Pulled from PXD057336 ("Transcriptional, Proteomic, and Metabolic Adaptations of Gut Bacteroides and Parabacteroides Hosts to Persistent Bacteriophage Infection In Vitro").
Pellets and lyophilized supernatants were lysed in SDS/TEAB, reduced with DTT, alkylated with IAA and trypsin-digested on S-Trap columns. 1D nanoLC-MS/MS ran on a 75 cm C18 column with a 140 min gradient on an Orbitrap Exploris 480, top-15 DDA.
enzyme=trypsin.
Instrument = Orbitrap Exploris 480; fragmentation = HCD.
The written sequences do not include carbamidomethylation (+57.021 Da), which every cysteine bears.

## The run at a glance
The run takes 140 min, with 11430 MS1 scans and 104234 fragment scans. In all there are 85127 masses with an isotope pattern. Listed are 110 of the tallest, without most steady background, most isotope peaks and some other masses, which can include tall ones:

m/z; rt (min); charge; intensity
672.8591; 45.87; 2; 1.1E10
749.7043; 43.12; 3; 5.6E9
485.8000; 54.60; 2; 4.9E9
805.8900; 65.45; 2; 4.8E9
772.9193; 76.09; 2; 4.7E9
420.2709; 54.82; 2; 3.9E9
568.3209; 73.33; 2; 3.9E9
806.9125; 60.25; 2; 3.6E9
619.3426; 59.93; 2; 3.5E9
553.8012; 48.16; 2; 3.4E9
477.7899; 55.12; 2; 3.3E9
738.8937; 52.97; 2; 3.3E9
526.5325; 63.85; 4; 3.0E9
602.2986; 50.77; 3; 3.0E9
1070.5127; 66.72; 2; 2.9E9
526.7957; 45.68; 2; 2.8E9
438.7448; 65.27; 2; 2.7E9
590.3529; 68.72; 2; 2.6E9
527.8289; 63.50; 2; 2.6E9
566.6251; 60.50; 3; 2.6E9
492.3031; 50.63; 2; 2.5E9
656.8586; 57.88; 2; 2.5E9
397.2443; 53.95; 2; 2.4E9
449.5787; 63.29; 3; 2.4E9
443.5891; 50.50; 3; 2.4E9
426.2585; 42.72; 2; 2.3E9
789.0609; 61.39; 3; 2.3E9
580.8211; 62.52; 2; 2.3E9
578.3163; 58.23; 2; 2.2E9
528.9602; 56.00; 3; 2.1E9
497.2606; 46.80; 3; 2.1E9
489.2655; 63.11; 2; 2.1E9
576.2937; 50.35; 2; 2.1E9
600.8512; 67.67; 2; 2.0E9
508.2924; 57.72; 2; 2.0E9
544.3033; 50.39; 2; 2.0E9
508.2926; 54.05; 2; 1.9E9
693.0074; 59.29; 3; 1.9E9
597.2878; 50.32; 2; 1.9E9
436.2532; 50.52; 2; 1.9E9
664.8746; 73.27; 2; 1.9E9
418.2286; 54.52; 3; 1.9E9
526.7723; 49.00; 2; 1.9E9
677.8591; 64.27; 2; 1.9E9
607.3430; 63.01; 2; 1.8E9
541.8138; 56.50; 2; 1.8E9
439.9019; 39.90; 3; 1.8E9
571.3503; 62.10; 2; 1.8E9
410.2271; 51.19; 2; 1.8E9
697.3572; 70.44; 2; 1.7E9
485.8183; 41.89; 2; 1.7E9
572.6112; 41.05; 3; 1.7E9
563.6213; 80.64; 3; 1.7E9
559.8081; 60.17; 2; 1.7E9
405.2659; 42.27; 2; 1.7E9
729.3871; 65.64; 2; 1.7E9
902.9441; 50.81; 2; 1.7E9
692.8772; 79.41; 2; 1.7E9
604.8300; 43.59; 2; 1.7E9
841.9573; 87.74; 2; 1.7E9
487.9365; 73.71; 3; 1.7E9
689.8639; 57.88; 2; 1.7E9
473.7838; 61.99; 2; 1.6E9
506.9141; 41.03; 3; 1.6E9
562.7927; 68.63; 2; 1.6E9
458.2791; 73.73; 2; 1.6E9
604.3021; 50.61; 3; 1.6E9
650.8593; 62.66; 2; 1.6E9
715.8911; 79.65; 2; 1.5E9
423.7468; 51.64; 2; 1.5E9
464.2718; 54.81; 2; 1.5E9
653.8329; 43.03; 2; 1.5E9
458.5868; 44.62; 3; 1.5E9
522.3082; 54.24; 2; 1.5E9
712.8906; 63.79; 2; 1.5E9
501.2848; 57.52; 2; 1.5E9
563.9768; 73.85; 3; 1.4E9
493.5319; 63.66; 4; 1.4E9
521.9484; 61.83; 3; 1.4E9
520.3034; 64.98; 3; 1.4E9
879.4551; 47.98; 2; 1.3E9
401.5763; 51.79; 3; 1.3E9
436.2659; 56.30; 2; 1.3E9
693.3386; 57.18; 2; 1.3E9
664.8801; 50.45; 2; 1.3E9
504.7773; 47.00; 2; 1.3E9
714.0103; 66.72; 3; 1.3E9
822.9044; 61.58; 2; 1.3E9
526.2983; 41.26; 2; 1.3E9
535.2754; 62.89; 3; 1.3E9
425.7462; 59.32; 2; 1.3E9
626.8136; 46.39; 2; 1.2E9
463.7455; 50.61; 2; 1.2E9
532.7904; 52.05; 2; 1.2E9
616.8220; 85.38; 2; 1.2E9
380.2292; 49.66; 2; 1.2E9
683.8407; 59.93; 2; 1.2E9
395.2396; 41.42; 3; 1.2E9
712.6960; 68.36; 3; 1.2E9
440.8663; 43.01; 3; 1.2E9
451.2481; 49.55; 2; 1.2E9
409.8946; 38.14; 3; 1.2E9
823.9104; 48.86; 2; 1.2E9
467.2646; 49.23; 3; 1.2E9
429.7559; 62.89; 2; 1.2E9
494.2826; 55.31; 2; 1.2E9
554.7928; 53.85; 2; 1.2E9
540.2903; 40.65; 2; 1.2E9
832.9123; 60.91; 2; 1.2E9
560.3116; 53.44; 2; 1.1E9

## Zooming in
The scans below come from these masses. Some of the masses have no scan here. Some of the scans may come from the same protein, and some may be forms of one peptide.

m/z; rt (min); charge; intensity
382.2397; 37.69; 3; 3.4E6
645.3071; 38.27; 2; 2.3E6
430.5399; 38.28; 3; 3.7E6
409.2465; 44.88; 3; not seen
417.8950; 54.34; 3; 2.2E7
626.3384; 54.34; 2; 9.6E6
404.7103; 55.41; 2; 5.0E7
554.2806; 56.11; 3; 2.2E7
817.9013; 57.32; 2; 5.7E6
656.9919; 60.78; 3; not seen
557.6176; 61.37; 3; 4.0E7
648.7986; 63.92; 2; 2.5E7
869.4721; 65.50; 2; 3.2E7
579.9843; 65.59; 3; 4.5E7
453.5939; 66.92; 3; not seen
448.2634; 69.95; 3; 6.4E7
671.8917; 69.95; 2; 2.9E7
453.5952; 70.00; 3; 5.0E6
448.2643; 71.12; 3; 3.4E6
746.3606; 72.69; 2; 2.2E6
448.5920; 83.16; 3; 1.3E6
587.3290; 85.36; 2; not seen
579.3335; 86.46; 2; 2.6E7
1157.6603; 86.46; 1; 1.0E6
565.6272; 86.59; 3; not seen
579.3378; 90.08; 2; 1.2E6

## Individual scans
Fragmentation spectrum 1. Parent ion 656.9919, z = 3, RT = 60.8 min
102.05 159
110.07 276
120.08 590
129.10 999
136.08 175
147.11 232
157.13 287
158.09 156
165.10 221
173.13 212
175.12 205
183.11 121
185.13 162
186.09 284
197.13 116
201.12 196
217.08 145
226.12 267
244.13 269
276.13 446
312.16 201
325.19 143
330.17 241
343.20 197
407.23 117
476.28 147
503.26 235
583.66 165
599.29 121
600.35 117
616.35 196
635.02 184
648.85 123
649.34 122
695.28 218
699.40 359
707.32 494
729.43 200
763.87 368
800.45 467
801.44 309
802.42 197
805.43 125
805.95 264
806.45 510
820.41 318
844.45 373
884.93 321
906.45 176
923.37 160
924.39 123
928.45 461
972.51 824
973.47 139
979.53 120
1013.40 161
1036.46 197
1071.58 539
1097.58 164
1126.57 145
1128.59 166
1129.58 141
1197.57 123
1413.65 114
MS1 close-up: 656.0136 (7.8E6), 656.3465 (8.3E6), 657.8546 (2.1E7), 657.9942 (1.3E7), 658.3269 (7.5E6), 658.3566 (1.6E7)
What each peak is: 175.12 [y1], 906.45 [y7], 1197.57 [y9], 599.29 [y9^2], 1413.65 [y11], 707.32 [y11^2], 763.87 [y12^2], 820.41 [y13^2], 884.93 [y14^2], 928.45 [y15^2], 201.12 [b2], 330.17 [b3], 158.09 [y1-NH3], 183.11 [b2-H2O], 312.16 [b3-H2O], 173.13 [a2], 102.05 [imm E], 136.08 [imm Y]
Putative peptide: ISELLSEYQTMNKEQR, very strong, 99%
From: Helicase (DW075_01160, A0A415G1F4, Bacteroides xylanisolvens)
Likely co-fragmented peptide: DKVQDLLEQAR (2+, m/z 657.86): 244.13 [b2], 343.20 [b3], 503.26 [y4], 616.35 [y5], 729.43 [y6], 844.45 [y7], 972.51 [y8], 1071.58 [y9]

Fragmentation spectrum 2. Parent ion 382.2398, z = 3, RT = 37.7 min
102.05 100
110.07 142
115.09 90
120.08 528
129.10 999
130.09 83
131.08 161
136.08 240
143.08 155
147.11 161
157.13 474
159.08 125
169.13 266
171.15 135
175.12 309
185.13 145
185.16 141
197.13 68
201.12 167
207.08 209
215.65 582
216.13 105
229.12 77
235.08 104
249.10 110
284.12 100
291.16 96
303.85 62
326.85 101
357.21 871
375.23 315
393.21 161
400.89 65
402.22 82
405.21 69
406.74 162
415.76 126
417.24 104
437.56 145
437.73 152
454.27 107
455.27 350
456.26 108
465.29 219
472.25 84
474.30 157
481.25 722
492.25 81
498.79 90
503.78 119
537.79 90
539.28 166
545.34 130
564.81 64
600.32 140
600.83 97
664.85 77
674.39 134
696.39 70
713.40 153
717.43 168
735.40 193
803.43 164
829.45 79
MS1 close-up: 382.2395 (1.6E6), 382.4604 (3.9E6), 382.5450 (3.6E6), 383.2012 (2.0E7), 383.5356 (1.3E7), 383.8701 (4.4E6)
What each peak is: 175.12 [y1], 375.23 [y3], 474.30 [y4], 717.43 [y6], 415.76 [y7^2], 465.29 [y8^2], 216.13 [b2]
Putative peptide: SKVIDKVTVR, strong, 90%
From: Helicase (DW075_01160, A0A415G1F4, Bacteroides xylanisolvens)
Likely co-fragmented peptide: ALSAEEKIER (3+, m/z 382.54): 185.13 [b2], 417.24 [y3], 545.34 [y4], 674.39 [y5], 803.43 [y6]

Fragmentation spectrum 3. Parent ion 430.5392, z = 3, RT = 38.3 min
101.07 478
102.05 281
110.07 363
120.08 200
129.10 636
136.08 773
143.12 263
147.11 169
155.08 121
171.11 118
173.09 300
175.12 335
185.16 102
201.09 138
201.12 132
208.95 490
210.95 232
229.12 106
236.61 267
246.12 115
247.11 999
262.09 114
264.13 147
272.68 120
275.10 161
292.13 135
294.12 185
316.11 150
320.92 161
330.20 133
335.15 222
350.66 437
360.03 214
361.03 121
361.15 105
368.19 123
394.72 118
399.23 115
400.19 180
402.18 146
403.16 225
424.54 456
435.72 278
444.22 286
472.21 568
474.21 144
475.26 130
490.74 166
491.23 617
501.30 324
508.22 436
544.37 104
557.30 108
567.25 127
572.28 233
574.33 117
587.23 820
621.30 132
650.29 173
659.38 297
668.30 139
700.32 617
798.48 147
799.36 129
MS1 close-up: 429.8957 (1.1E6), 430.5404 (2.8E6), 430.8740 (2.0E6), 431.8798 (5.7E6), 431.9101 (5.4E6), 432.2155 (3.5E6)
What each peak is: 175.12 [y1], 335.15 [y2], 472.21 [y3], 236.61 [y3^2], 587.23 [y4], 294.12 [y4^2], 700.32 [y5], 350.66 [y5^2], 400.19 [y6^2], 435.72 [y7^2], 292.13 [b2], 490.74 [y8-H2O^2], 275.10 [b2-NH3], 402.18 [b3-H2O], 403.16 [b3-NH3], 572.28 [b5-H2O], 101.07 [a1], 264.13 [a2], 424.54 [precursor-H2O^3], 143.12 [int(AV-CO)], 171.11 [int(AV)], 201.12 [int(ID-CO)], 229.12 [int(ID)], 110.07 [imm H], 136.08 [imm Y]
Putative peptide: QYQAVIDHCR, very strong, 99%
From: DNA-binding transcriptional regulator AraC (BILFYP9_05038, A0A6N2XIR8, Bacteroides intestinalis)
Likely co-fragmented peptide: AGHTEATIDM[Oxidation]AR (3+, m/z 430.20): 508.22 [y4], 567.25 [b6], 621.30 [y5], 668.30 [b7]

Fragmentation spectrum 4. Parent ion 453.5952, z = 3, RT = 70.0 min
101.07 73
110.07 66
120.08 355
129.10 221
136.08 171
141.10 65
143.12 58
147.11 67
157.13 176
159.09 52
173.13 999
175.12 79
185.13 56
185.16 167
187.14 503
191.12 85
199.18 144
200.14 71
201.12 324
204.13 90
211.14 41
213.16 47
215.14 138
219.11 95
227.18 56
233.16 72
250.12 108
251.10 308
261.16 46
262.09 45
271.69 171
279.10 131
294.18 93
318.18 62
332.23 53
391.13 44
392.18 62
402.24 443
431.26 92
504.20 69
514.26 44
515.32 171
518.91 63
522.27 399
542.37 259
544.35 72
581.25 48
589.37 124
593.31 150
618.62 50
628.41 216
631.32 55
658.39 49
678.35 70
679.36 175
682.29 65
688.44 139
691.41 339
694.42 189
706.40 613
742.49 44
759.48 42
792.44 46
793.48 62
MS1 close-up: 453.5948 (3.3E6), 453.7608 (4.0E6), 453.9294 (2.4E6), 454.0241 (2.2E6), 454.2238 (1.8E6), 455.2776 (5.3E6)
What each peak is: 147.11 [y1], 204.13 [y2], 332.23 [y3], 542.37 [y5], 271.69 [y5^2], 262.09 [b2], 391.13 [b3], 504.20 [b4], 129.10 [y1-H2O]
Putative peptide: NM[Oxidation]EIISIPLKGK, strong, 90%
From: Pirin family protein (DWX27_12910, A0A412P7T6, Bacteroides intestinalis)

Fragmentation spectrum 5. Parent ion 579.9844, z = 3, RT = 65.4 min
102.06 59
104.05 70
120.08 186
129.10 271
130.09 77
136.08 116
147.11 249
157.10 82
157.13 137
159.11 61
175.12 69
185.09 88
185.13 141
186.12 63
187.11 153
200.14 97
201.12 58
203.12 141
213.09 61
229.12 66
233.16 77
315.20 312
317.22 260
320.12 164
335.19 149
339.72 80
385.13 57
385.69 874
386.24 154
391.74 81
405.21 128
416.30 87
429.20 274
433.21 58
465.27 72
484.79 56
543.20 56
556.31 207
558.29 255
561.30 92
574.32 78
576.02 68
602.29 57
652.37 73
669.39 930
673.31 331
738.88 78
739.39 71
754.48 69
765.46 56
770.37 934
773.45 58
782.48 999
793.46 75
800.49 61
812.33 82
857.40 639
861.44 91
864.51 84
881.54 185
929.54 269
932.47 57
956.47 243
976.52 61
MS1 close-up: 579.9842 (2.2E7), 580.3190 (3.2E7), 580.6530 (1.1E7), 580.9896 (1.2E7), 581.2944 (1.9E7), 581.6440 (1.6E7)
What each peak is: 147.11 [y1], 315.20 [y3], 386.24 [y4], 558.29 [y6], 673.31 [y7], 770.37 [y8], 385.69 [y8^2], 857.40 [y9], 429.20 [y9^2], 956.47 [y10], 556.31 [b5], 669.39 [b6], 782.48 [b7], 391.74 [b7^2], 881.54 [b8], 484.79 [b9^2], 129.10 [y1-H2O], 130.09 [y1-NH3], 200.14 [y2-H2O], 201.12 [y2-NH3], 652.37 [b6-NH3], 754.48 [a7], 157.10 [int(SP-CO)], 157.13 [int(LA-CO)], 159.11 [int(VS-CO)], 185.09 [int(SP)], 185.13 [int(LA)], 187.11 [int(VS)], 213.09 [int(PD)], 385.13 [int(PDGD)], 102.06 [imm E]
Putative peptide: KNELALIVSPDGDAPAK, very strong, 99%
From: Pirin family protein (DWX27_12910, A0A412P7T6, Bacteroides intestinalis)

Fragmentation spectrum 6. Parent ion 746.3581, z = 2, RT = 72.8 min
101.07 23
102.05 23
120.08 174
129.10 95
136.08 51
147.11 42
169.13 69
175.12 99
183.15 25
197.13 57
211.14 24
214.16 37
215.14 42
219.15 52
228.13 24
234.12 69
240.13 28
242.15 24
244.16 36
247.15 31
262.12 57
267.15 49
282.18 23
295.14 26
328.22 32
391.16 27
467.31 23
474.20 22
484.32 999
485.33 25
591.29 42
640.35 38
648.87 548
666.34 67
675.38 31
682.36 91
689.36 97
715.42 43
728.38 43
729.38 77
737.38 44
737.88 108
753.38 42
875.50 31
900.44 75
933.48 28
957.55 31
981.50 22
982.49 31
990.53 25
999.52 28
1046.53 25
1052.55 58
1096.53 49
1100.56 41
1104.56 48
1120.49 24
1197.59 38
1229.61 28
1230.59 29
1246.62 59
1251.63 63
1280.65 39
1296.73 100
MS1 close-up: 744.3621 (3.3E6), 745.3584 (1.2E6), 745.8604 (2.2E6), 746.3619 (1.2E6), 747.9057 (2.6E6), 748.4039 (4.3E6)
What each peak is: 147.11 [y1], 737.38 [y6], 982.49 [y9], 1096.53 [y10], 1197.59 [y11], 295.14 [b2], 1230.59 [b11], 129.10 [y1-H2O], 267.15 [a2], 120.08 [imm F]
Putative peptide: FFTNSTGNTLFDK, strong, 85%
From: Helicase (DW075_01160, A0A415G1F4, Bacteroides xylanisolvens)

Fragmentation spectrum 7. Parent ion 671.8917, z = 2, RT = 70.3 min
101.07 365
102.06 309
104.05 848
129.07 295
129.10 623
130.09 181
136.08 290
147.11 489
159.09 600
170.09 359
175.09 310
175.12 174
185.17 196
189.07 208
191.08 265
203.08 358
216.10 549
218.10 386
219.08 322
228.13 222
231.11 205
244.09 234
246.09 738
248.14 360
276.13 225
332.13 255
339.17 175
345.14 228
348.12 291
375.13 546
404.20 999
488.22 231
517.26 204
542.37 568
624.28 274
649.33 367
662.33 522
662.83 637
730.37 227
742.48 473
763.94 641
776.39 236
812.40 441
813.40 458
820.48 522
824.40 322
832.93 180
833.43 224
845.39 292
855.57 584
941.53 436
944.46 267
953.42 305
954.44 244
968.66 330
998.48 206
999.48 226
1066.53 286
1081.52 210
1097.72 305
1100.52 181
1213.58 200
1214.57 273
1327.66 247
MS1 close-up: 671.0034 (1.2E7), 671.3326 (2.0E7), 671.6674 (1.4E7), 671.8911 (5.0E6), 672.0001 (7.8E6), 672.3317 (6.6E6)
Relative to scan 4, the neutral mass is about 15.99 Da lighter. Recurring here: scan 4's y1 and y5. Shifted by that mass: scan 4's b2 to 246.09, b3 to 375.13, b4 to 488.22.
What each peak is: 147.11 [y1], 542.37 [y5], 742.48 [y7], 855.57 [y8], 968.66 [y9], 246.09 [b2], 375.13 [b3], 488.22 [b4], 129.10 [y1-H2O], 130.09 [y1-NH3], 218.10 [a2], 102.06 [imm E], 104.05 [imm M]
Putative peptide: NMEIISIPLKGK, very strong, 99%
From: Pirin family protein (DWX27_12910, A0A412P7T6, Bacteroides intestinalis)
Likely co-fragmented peptide: M[Oxidation]AELGTQLAHVDGGVPNMR (3+, m/z 671.33): 175.12 [y1], 219.08 [b2], 348.12 [b3], 517.26 [y4], 730.37 [y7], 845.39 [y8], 944.46 [y9], 1081.52 [y10]

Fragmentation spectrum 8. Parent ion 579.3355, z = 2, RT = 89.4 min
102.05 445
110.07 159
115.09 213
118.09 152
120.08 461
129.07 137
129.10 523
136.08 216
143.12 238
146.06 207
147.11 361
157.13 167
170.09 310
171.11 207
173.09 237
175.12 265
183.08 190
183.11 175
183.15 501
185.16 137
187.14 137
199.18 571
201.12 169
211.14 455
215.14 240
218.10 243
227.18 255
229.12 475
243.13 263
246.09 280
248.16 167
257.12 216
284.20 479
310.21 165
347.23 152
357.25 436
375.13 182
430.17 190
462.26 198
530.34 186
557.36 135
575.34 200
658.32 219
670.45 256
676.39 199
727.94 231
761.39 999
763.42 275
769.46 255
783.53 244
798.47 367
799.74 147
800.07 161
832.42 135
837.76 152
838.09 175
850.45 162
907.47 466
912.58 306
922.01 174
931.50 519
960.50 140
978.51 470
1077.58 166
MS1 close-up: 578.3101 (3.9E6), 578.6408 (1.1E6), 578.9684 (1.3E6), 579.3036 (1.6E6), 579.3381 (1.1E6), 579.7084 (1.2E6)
Against scan 7, this peptide measures about 185.11 Da lighter. Shared peaks include that scan's b2, b3 and y1. Moved by the same mass: that scan's y5 to 357.25 (y3 here), y7 to 557.36 (y5 here), y8 to 670.45 (y6 here), y9 to 783.53 (y7 here).
What each peak is: 147.11 [y1], 357.25 [y3], 557.36 [y5], 670.45 [y6], 783.53 [y7], 912.58 [y8], 246.09 [b2], 375.13 [b3], 129.10 [y1-H2O], 218.10 [a2], 102.05 [imm E]
Putative peptide: NMEIISIPLK, strong, 90%
From: Pirin family protein (DWX27_12910, A0A412P7T6, Bacteroides intestinalis)

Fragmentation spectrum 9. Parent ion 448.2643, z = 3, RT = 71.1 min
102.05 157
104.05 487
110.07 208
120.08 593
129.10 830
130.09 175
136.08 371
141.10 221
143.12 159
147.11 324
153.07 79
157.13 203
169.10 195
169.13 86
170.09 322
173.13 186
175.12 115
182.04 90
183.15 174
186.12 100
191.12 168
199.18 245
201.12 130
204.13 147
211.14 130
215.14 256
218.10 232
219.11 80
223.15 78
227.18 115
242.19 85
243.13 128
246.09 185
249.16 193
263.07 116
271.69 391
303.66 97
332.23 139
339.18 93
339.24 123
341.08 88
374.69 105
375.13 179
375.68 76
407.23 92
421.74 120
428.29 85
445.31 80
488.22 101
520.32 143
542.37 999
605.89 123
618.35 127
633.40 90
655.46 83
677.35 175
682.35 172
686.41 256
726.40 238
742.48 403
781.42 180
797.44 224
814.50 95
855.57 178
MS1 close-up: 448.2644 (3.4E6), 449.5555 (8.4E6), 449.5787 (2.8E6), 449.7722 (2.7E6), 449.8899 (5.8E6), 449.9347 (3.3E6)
Same neutral mass as scan 7, at another charge. Shared peaks include that scan's b2, b3, b4, y1, y5, y7 and y8.
What each peak is: 147.11 [y1], 204.13 [y2], 332.23 [y3], 445.31 [y4], 542.37 [y5], 271.69 [y5^2], 655.46 [y6], 742.48 [y7], 855.57 [y8], 428.29 [y8^2], 246.09 [b2], 375.13 [b3], 488.22 [b4], 129.10 [y1-H2O], 130.09 [y1-NH3], 186.12 [y2-H2O], 218.10 [a2], 339.24 [int(PLK)], 102.05 [imm E], 104.05 [imm M]
Putative peptide: NMEIISIPLKGK, very strong, 99%
From: Pirin family protein (DWX27_12910, A0A412P7T6, Bacteroides intestinalis)

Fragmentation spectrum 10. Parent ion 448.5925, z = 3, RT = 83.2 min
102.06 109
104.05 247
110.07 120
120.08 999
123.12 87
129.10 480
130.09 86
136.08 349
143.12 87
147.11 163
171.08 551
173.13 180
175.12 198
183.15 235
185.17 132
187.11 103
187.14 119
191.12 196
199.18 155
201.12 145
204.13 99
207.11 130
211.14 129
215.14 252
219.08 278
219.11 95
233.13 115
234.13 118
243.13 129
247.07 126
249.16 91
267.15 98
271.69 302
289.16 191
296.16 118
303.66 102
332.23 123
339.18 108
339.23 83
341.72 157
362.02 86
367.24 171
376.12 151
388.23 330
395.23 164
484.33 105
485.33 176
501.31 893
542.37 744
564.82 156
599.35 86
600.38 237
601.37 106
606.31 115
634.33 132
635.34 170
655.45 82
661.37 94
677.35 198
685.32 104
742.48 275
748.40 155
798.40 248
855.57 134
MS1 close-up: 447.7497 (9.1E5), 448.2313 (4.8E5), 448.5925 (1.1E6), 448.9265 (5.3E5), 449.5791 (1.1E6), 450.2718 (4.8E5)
Against scan 9, this peptide measures about 0.98 Da heavier. Recurring here: that scan's y1, y2, y3, y5, y5^2, y6, y7 and y8. Shifted by that mass: that scan's b2 to 247.07, b3 to 376.12.
What each peak is: 147.11 [y1], 204.13 [y2], 332.23 [y3], 542.37 [y5], 271.69 [y5^2], 655.45 [y6], 742.48 [y7], 855.57 [y8], 247.07 [b2], 376.12 [b3], 129.10 [y1-H2O], 130.09 [y1-NH3], 187.11 [y2-NH3], 219.08 [a2], 102.06 [imm E], 104.05 [imm M]
Putative peptide: N[Deamidated]MEIISIPLKGK, very strong, 98%
From: Pirin family protein (DWX27_12910, A0A412P7T6, Bacteroides intestinalis)

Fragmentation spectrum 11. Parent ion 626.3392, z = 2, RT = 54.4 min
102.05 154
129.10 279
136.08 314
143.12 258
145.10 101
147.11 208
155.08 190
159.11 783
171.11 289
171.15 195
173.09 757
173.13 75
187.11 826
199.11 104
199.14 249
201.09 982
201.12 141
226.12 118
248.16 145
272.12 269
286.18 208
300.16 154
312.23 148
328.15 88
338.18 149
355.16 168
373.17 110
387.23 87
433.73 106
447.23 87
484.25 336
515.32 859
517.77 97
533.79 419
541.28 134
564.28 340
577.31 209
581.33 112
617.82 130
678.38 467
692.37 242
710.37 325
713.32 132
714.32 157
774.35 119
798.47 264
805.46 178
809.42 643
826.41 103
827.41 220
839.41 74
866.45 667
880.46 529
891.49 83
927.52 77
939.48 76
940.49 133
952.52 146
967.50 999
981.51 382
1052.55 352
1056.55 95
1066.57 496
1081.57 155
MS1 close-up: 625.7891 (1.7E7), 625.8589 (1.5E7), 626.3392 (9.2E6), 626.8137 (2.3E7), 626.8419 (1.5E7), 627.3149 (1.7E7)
What each peak is: 338.18 [y2], 564.28 [y4], 692.37 [y5], 805.46 [y6], 952.52 [y7], 1081.57 [y8], 541.28 [y8^2], 171.11 [b2], 300.16 [b3], 447.23 [b4], 143.12 [a2], 102.05 [imm E], 136.08 [imm Y]
Putative peptide: AVEFLKPEYR, strong, 90%
From: Helicase (DW075_01160, A0A415G1F4, Bacteroides xylanisolvens)
Likely co-fragmented peptide: AEATAMYPGITK (2+, m/z 626.82): 147.11 [y1], 201.09 [b2], 248.16 [y2], 272.12 [b3], 373.17 [b4], 515.32 [y5], 678.38 [y6], 809.42 [y7], 880.46 [y8], 981.51 [y9], 1052.55 [y10]

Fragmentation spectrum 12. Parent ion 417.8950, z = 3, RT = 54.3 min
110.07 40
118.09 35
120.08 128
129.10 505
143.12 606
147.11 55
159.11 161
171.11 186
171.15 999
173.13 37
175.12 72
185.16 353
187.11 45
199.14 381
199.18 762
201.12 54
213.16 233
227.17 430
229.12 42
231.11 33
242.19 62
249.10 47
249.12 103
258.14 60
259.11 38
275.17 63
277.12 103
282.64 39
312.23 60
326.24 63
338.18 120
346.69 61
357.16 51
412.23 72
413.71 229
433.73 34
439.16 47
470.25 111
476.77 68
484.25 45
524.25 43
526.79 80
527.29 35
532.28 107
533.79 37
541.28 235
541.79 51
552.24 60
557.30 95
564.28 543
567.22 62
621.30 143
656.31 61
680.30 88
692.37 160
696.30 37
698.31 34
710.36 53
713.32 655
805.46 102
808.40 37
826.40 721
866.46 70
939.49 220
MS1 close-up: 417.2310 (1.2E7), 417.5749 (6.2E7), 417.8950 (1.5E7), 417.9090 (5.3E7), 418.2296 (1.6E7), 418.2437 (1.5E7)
The same neutral mass as scan 11, at another charge and at about the same time. The peaks in common include that scan's b2, y2, y4, y5, y6 and y8^2.
What each peak is: 175.12 [y1], 338.18 [y2], 564.28 [y4], 282.64 [y4^2], 692.37 [y5], 346.69 [y5^2], 805.46 [y6], 476.77 [y7^2], 541.28 [y8^2], 171.11 [b2], 532.28 [y8-H2O^2], 143.12 [a2], 120.08 [imm F]
Putative peptide: AVEFLKPEYR, very strong, 99%
From: Helicase (DW075_01160, A0A415G1F4, Bacteroides xylanisolvens)

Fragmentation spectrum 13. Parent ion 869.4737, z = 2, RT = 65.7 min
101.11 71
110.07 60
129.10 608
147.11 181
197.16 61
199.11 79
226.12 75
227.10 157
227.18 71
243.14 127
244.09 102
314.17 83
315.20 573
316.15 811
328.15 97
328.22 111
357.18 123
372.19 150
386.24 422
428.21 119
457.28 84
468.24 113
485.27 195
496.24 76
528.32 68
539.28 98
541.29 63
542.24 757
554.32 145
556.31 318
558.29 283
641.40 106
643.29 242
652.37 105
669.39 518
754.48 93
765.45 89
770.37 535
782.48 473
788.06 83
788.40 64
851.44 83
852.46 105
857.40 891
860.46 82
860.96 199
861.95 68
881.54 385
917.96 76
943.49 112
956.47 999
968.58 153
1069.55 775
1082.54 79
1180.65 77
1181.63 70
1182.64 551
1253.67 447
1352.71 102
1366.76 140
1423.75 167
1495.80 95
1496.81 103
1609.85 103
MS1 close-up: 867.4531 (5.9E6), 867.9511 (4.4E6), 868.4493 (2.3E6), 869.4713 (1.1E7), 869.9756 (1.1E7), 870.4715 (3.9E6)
The same neutral mass as scan 5, in a different charge state and at about the same time. Recurring here: that scan's b8, y1, y3, y4, y6, y8, y9 and y10.
What each peak is: 147.11 [y1], 315.20 [y3], 386.24 [y4], 558.29 [y6], 770.37 [y8], 857.40 [y9], 956.47 [y10], 1069.55 [y11], 1182.64 [y12], 1253.67 [y13], 1366.76 [y14], 1495.80 [y15], 1609.85 [y16], 243.14 [b2], 372.19 [b3], 485.27 [b4], 556.31 [b5], 669.39 [b6], 782.48 [b7], 881.54 [b8], 968.58 [b9], 1180.65 [b11], 1352.71 [b13], 1423.75 [b14], 129.10 [y1-H2O], 226.12 [b2-NH3], 468.24 [b4-NH3], 539.28 [b5-NH3], 652.37 [b6-NH3], 765.45 [b7-NH3], 101.11 [a1], 457.28 [a4], 528.32 [a5], 641.40 [a6], 754.48 [a7], 860.46 [precursor-H2O^2], 860.96 [precursor-NH3^2], 227.18 [int(LI)], 244.09 [int(NE)], 314.17 [int(ELA)], 357.18 [int(NEL)], 428.21 [int(NELA)], 1496.81 [y15 iso1]
Putative peptide: KNELALIVSPDGDAPAK, very strong, 99%
From: Pirin family protein (DWX27_12910, A0A412P7T6, Bacteroides intestinalis)

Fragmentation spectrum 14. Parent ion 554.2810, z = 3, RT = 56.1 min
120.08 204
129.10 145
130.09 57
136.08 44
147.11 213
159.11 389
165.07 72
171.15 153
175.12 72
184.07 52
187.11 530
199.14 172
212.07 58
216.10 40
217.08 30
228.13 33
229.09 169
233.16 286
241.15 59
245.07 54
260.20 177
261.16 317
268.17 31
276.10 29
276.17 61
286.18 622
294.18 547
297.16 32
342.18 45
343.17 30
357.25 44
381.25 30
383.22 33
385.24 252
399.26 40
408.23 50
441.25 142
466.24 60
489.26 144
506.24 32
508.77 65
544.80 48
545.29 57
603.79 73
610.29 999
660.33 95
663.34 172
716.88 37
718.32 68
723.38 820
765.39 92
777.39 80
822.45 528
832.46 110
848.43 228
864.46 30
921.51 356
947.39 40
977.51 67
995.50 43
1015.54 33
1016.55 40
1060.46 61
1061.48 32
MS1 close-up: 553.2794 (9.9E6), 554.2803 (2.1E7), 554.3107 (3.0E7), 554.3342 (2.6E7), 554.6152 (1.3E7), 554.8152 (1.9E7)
What each peak is: 147.11 [y1], 260.20 [y2], 383.22 [y6^2], 977.51 [y8], 489.26 [y8^2], 603.79 [y10^2], 660.33 [y11^2], 716.88 [y12^2], 229.09 [b2], 342.18 [b3], 129.10 [y1-H2O], 130.09 [y1-NH3], 765.39 [y13-NH3^2], 212.07 [b2-NH3], 136.08 [imm Y]
Putative peptide: NNILNDPDYRADIK, strong, 90%
From: Helicase (DW075_01160, A0A415G1F4, Bacteroides xylanisolvens)
Likely co-fragmented peptide: SVVVLGSGAYR (2+, m/z 554.31): 175.12 [y1], 187.11 [b2], 286.18 [b3], 385.24 [b4], 466.24 [y4], 610.29 [y6], 723.38 [y7], 822.45 [y8], 921.51 [y9]

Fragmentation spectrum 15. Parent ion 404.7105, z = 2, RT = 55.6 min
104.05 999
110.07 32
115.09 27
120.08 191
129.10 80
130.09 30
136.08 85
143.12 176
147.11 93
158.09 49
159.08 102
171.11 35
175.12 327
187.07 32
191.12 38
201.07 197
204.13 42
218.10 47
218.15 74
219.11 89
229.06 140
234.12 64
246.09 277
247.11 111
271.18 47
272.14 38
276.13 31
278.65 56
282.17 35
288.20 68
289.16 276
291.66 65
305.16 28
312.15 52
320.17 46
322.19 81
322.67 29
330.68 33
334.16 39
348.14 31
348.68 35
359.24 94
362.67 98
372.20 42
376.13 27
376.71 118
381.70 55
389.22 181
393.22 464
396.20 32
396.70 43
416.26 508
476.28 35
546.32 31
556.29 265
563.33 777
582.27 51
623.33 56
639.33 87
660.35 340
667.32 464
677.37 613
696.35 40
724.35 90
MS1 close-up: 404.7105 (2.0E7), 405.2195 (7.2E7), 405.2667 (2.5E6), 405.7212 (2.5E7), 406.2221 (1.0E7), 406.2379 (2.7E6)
What each peak is: 175.12 [y1], 288.20 [y2], 359.24 [y3], 416.26 [y4], 563.33 [y5], 282.17 [y5^2], 677.37 [y6], 246.09 [b2], 158.09 [y1-NH3], 271.18 [y2-NH3], 660.35 [y6-NH3], 330.68 [y6-NH3^2], 229.06 [b2-NH3], 376.13 [b3-NH3], 218.10 [a2], 396.20 [precursor-NH3^2], 276.13 [int(FGA)], 389.22 [int(FGAL)], 104.05 [imm M], 120.08 [imm F]
Putative peptide: MNFGALR, very strong, 99%
From: Pirin family protein (DWX27_12910, A0A412P7T6, Bacteroides intestinalis)

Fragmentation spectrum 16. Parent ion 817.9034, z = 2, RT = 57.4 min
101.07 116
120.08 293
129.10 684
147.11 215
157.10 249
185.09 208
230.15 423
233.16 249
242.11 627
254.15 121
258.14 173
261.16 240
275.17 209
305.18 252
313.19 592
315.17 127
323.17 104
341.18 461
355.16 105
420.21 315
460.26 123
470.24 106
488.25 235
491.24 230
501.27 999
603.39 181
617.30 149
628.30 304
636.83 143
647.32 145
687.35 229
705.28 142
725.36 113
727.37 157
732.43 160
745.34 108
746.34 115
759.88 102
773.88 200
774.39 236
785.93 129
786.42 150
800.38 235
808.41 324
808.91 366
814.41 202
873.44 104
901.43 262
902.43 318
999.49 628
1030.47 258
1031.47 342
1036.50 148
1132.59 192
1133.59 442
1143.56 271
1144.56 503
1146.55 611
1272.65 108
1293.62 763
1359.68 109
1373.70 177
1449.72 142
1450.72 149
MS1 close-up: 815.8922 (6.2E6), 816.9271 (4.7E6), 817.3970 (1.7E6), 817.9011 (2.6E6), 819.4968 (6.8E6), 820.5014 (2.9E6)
What each peak is: 147.11 [y1], 305.18 [y3], 1450.72 [y14], 774.39 [y15^2], 185.09 [b2], 242.11 [b3], 341.18 [b4], 488.25 [b5], 129.10 [y1-H2O], 230.15 [y2-H2O], 323.17 [b4-H2O], 470.24 [b5-H2O], 157.10 [a2], 313.19 [a4], 460.26 [a5], 254.15 [int(PGV)], 101.07 [imm Q], 120.08 [imm F]
Putative peptide: SPGVFFGQSTHANGTK, strong, 90%
From: DNA-directed RNA polymerase subunit beta (rpoB, A6LE81, Parabacteroides distasonis)
Likely co-fragmented peptide: FLTKLEGVEDPEQK (2+, m/z 816.93): 261.16 [b2], 275.17 [y2], 501.27 [y4], 603.39 [b5], 732.43 [b6], 745.34 [y6], 901.43 [y8], 1030.47 [y9], 1132.59 [b10], 1143.56 [y10]

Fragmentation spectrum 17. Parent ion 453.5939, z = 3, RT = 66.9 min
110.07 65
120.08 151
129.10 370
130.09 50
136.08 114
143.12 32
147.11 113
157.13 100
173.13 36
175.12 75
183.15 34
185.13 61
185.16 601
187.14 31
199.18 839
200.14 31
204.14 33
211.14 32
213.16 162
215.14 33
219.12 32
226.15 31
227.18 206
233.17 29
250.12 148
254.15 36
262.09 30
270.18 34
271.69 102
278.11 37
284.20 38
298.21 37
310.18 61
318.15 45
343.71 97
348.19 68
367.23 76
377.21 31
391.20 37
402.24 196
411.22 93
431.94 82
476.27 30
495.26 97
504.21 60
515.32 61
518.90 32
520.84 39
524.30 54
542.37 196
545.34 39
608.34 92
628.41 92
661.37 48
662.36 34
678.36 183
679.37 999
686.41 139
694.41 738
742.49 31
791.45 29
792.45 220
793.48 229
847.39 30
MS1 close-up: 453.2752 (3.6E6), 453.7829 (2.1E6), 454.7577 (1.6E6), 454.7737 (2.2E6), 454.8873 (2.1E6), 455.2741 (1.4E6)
The same precursor as scan 4, but 3 min earlier. Recurring here: scan 4's b2, b4, y1, y2, y5 and y5^2.
What each peak is: 147.11 [y1], 204.14 [y2], 542.37 [y5], 271.69 [y5^2], 742.49 [y7], 262.09 [b2], 504.21 [b4], 129.10 [y1-H2O], 130.09 [y1-NH3]
Putative peptide: NM[Oxidation]EIISIPLKGK, strong, 90%
From: Pirin family protein (DWX27_12910, A0A412P7T6, Bacteroides intestinalis)

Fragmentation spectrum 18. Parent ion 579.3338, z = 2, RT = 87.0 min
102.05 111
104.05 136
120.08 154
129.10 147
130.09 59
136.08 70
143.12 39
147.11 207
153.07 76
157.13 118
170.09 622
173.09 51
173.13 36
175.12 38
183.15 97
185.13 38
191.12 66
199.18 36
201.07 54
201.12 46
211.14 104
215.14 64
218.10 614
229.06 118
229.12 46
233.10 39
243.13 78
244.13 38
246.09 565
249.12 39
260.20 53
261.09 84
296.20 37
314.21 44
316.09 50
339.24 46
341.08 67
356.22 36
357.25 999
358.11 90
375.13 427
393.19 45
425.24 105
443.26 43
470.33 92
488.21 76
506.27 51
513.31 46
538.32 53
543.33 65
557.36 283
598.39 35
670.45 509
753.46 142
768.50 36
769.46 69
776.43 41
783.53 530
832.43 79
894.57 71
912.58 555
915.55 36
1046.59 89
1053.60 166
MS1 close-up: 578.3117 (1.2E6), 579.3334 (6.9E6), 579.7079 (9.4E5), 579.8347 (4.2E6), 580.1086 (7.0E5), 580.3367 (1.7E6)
Same precursor as scan 8, but 2 min earlier. The peaks in common include that scan's b2, b3, y1, y3, y5, y6, y7 and y8.
What each peak is: 147.11 [y1], 260.20 [y2], 357.25 [y3], 470.33 [y4], 557.36 [y5], 670.45 [y6], 783.53 [y7], 912.58 [y8], 246.09 [b2], 375.13 [b3], 488.21 [b4], 129.10 [y1-H2O], 130.09 [y1-NH3], 894.57 [y8-H2O], 513.31 [y9-H2O^2], 229.06 [b2-NH3], 358.11 [b3-NH3], 218.10 [a2], 173.13 [int(IS-CO)], 183.15 [int(IP-CO)], 201.12 [int(IS)], 211.14 [int(IP)], 215.14 [int(EI-CO)], 233.10 [int(ME-CO)], 243.13 [int(EI)], 261.09 [int(ME)], 296.20 [int(IIS-H2O)], 314.21 [int(IIS)], 356.22 [int(EII)], 102.05 [imm E], 104.05 [imm M]
Putative peptide: NMEIISIPLK, very strong, 99%
From: Pirin family protein (DWX27_12910, A0A412P7T6, Bacteroides intestinalis)

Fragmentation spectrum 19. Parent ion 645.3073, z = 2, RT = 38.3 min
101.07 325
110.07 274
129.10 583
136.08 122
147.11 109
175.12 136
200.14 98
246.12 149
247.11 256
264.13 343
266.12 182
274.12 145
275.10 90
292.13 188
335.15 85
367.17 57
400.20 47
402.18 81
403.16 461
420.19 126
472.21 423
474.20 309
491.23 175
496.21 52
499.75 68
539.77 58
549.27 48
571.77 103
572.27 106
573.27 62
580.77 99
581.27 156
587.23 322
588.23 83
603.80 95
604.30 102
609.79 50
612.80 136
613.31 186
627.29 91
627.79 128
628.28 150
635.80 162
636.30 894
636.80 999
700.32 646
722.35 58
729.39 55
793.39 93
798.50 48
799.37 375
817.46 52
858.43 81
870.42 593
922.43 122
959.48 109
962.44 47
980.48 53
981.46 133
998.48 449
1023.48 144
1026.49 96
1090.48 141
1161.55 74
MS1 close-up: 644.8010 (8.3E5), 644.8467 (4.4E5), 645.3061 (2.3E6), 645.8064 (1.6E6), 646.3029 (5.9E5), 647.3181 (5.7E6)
The same neutral mass as scan 3, at another charge and at about the same time. Recurring here: that scan's b2, y1, y2, y3, y4, y5 and y6^2.
What each peak is: 175.12 [y1], 335.15 [y2], 472.21 [y3], 587.23 [y4], 700.32 [y5], 400.20 [y6^2], 870.42 [y7], 998.48 [y8], 499.75 [y8^2], 1161.55 [y9], 581.27 [y9^2], 292.13 [b2], 420.19 [b3], 980.48 [y8-H2O], 981.46 [y8-NH3], 572.27 [y9-H2O^2], 274.12 [b2-H2O], 275.10 [b2-NH3], 402.18 [b3-H2O], 403.16 [b3-NH3], 474.20 [b4-NH3], 573.27 [b5-NH3], 101.07 [a1], 264.13 [a2], 636.30 [precursor-H2O^2], 636.80 [precursor-NH3^2], 110.07 [imm H], 136.08 [imm Y]
Putative peptide: QYQAVIDHCR, very strong, 99%
From: DNA-binding transcriptional regulator AraC (BILFYP9_05038, A0A6N2XIR8, Bacteroides intestinalis)
Likely co-fragmented peptide: AGHTEATIDM[Oxidation]AR (2+, m/z 644.80): 266.12 [b3], 367.17 [b4], 496.21 [b5], 722.35 [y6], 793.39 [y7], 922.43 [y8], 1023.48 [y9]

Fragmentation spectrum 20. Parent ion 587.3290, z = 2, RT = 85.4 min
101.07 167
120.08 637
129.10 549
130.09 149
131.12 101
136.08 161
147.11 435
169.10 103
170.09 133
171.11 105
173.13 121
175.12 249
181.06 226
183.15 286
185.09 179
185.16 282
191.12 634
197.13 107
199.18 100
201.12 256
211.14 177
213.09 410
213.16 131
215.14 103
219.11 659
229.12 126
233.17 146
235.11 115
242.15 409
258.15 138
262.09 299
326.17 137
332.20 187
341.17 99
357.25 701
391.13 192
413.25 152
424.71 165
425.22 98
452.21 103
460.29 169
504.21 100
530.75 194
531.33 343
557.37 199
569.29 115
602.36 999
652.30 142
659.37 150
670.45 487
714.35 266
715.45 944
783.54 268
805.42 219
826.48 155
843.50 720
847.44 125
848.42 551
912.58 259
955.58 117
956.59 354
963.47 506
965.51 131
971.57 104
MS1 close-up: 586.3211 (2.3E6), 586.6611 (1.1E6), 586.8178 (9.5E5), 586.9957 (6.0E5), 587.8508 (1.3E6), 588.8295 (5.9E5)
Relative to scan 8, the neutral mass is about 15.99 Da heavier. The peaks in common include that scan's y1, y3, y5, y6, y7 and y8. Moved by the same mass: that scan's b2 to 262.09, b3 to 391.13.
What each peak is: 147.11 [y1], 357.25 [y3], 557.37 [y5], 670.45 [y6], 783.54 [y7], 912.58 [y8], 262.09 [b2], 391.13 [b3], 504.21 [b4], 129.10 [y1-H2O], 130.09 [y1-NH3]
Putative peptide: NM[Oxidation]EIISIPLK, very strong, 99%
From: Pirin family protein (DWX27_12910, A0A412P7T6, Bacteroides intestinalis)

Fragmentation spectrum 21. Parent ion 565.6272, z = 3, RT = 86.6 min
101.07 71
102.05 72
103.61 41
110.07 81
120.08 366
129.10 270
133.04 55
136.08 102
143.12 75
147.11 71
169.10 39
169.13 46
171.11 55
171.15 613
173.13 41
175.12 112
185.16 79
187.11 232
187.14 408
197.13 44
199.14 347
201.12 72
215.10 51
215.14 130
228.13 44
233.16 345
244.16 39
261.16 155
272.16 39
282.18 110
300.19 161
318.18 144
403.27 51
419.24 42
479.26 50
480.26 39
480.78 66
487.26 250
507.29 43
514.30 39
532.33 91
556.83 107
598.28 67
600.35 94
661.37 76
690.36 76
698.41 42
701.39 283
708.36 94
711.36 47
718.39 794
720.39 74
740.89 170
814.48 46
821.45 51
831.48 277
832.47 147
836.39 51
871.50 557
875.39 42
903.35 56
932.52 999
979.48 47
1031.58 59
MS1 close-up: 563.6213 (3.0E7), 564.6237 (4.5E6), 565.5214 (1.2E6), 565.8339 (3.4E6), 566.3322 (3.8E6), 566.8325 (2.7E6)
What each peak is: 175.12 [y1], 708.36 [y5], 821.45 [y6], 690.36 [y11^2], 740.89 [y12^2], 215.10 [b2], 932.52 [y7-NH3], 187.11 [a2], 101.07 [imm Q], 102.05 [imm E], 136.08 [imm Y]
Putative peptide: DVTSEVDKIYEQIR, strong, 90%
From: Helicase (DW075_01160, A0A415G1F4, Bacteroides xylanisolvens)
Likely co-fragmented peptide: VVTLGEIMLR (2+, m/z 565.83): 199.14 [b2], 300.19 [b3], 419.24 [y3], 532.33 [y4], 661.37 [y5], 718.39 [y6], 831.48 [y7]

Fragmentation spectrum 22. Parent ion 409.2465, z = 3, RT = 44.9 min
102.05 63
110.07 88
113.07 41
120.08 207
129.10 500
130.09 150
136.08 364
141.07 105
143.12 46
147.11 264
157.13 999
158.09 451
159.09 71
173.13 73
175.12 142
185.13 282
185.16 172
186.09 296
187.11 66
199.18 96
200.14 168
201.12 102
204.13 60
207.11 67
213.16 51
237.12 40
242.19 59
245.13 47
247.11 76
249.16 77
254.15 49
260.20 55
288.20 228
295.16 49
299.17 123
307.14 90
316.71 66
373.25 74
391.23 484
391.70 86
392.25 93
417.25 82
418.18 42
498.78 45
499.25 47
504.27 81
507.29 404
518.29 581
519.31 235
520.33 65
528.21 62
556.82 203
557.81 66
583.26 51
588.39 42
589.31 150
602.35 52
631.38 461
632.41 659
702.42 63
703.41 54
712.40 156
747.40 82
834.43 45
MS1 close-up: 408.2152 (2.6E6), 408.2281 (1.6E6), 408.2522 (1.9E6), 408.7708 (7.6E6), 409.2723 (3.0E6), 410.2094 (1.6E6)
What each peak is: 147.11 [y1], 204.13 [y2], 507.29 [y9^2], 556.82 [y10^2], 213.16 [b2], 129.10 [y1-H2O], 130.09 [y1-NH3], 187.11 [y2-NH3], 498.78 [y9-NH3^2], 185.16 [a2], 102.05 [imm E]
Putative peptide: IVVTRPELNGK, strong, 90%
From: Uncharacterized transporter BT_1229 (BT_1229, Q8A8D8, Bacteroides thetaiotaomicron)
Likely co-fragmented peptide: NAITELR (2+, m/z 408.73): 175.12 [y1], 186.09 [b2], 288.20 [y2], 299.17 [b3], 417.25 [y3], 518.29 [y4], 631.38 [y5], 702.42 [y6]

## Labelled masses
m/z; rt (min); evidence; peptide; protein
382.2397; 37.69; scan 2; SKVIDKVTVR; Helicase (A0A415G1F4)
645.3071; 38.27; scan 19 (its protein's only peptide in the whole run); QYQAVIDHCR; DNA-binding transcriptional regulator AraC (A0A6N2XIR8) (rests on one peptide)
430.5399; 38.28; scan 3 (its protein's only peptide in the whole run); QYQAVIDHCR; DNA-binding transcriptional regulator AraC (A0A6N2XIR8) (rests on one peptide)
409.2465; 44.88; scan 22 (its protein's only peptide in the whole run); IVVTRPELNGK; BT_1229 (rests on one peptide)
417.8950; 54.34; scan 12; AVEFLKPEYR; Helicase (A0A415G1F4)
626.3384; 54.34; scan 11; AVEFLKPEYR; Helicase (A0A415G1F4)
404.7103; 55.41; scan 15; MNFGALR; Pirin family protein (A0A412P7T6)
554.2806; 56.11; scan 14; NNILNDPDYRADIK; Helicase (A0A415G1F4)
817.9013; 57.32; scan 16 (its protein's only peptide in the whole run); SPGVFFGQSTHANGTK; rpoB (rests on one peptide)
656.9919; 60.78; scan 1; ISELLSEYQTMNKEQR; Helicase (A0A415G1F4)
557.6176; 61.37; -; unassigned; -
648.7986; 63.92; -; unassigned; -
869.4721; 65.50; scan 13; KNELALIVSPDGDAPAK; Pirin family protein (A0A412P7T6)
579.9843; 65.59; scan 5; KNELALIVSPDGDAPAK; Pirin family protein (A0A412P7T6)
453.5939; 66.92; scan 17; NM[Oxidation]EIISIPLKGK; Pirin family protein (A0A412P7T6)
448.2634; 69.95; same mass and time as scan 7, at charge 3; NMEIISIPLKGK; Pirin family protein (A0A412P7T6)
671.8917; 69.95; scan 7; NMEIISIPLKGK; Pirin family protein (A0A412P7T6)
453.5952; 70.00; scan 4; NM[Oxidation]EIISIPLKGK; Pirin family protein (A0A412P7T6)
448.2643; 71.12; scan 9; NMEIISIPLKGK; Pirin family protein (A0A412P7T6)
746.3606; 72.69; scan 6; FFTNSTGNTLFDK; Helicase (A0A415G1F4)
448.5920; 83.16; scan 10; N[Deamidated]MEIISIPLKGK; Pirin family protein (A0A412P7T6)
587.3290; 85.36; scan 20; NM[Oxidation]EIISIPLK; Pirin family protein (A0A412P7T6)
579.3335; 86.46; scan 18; NMEIISIPLK; Pirin family protein (A0A412P7T6)
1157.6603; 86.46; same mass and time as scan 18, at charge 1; NMEIISIPLK; Pirin family protein (A0A412P7T6)
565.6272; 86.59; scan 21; DVTSEVDKIYEQIR; Helicase (A0A415G1F4)
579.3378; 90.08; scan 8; NMEIISIPLK; Pirin family protein (A0A412P7T6)

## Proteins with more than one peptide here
- Scans 1, 2, 6, 11, 12, 14 and 21: 6 peptides of Helicase (DW075_01160, A0A415G1F4, Bacteroides xylanisolvens). These scans cover residues 5-17, 452-475, 479-492, 547-556 and 1064-1079 of its 1097 residues.
- Scans 4, 5, 7, 8, 9, 10, 13, 15, 17, 18 and 20: 4 peptides of Pirin family protein (DWX27_12910, A0A412P7T6, Bacteroides intestinalis). These scans cover residues 36-42, 62-73 and 142-158 of its 234 residues.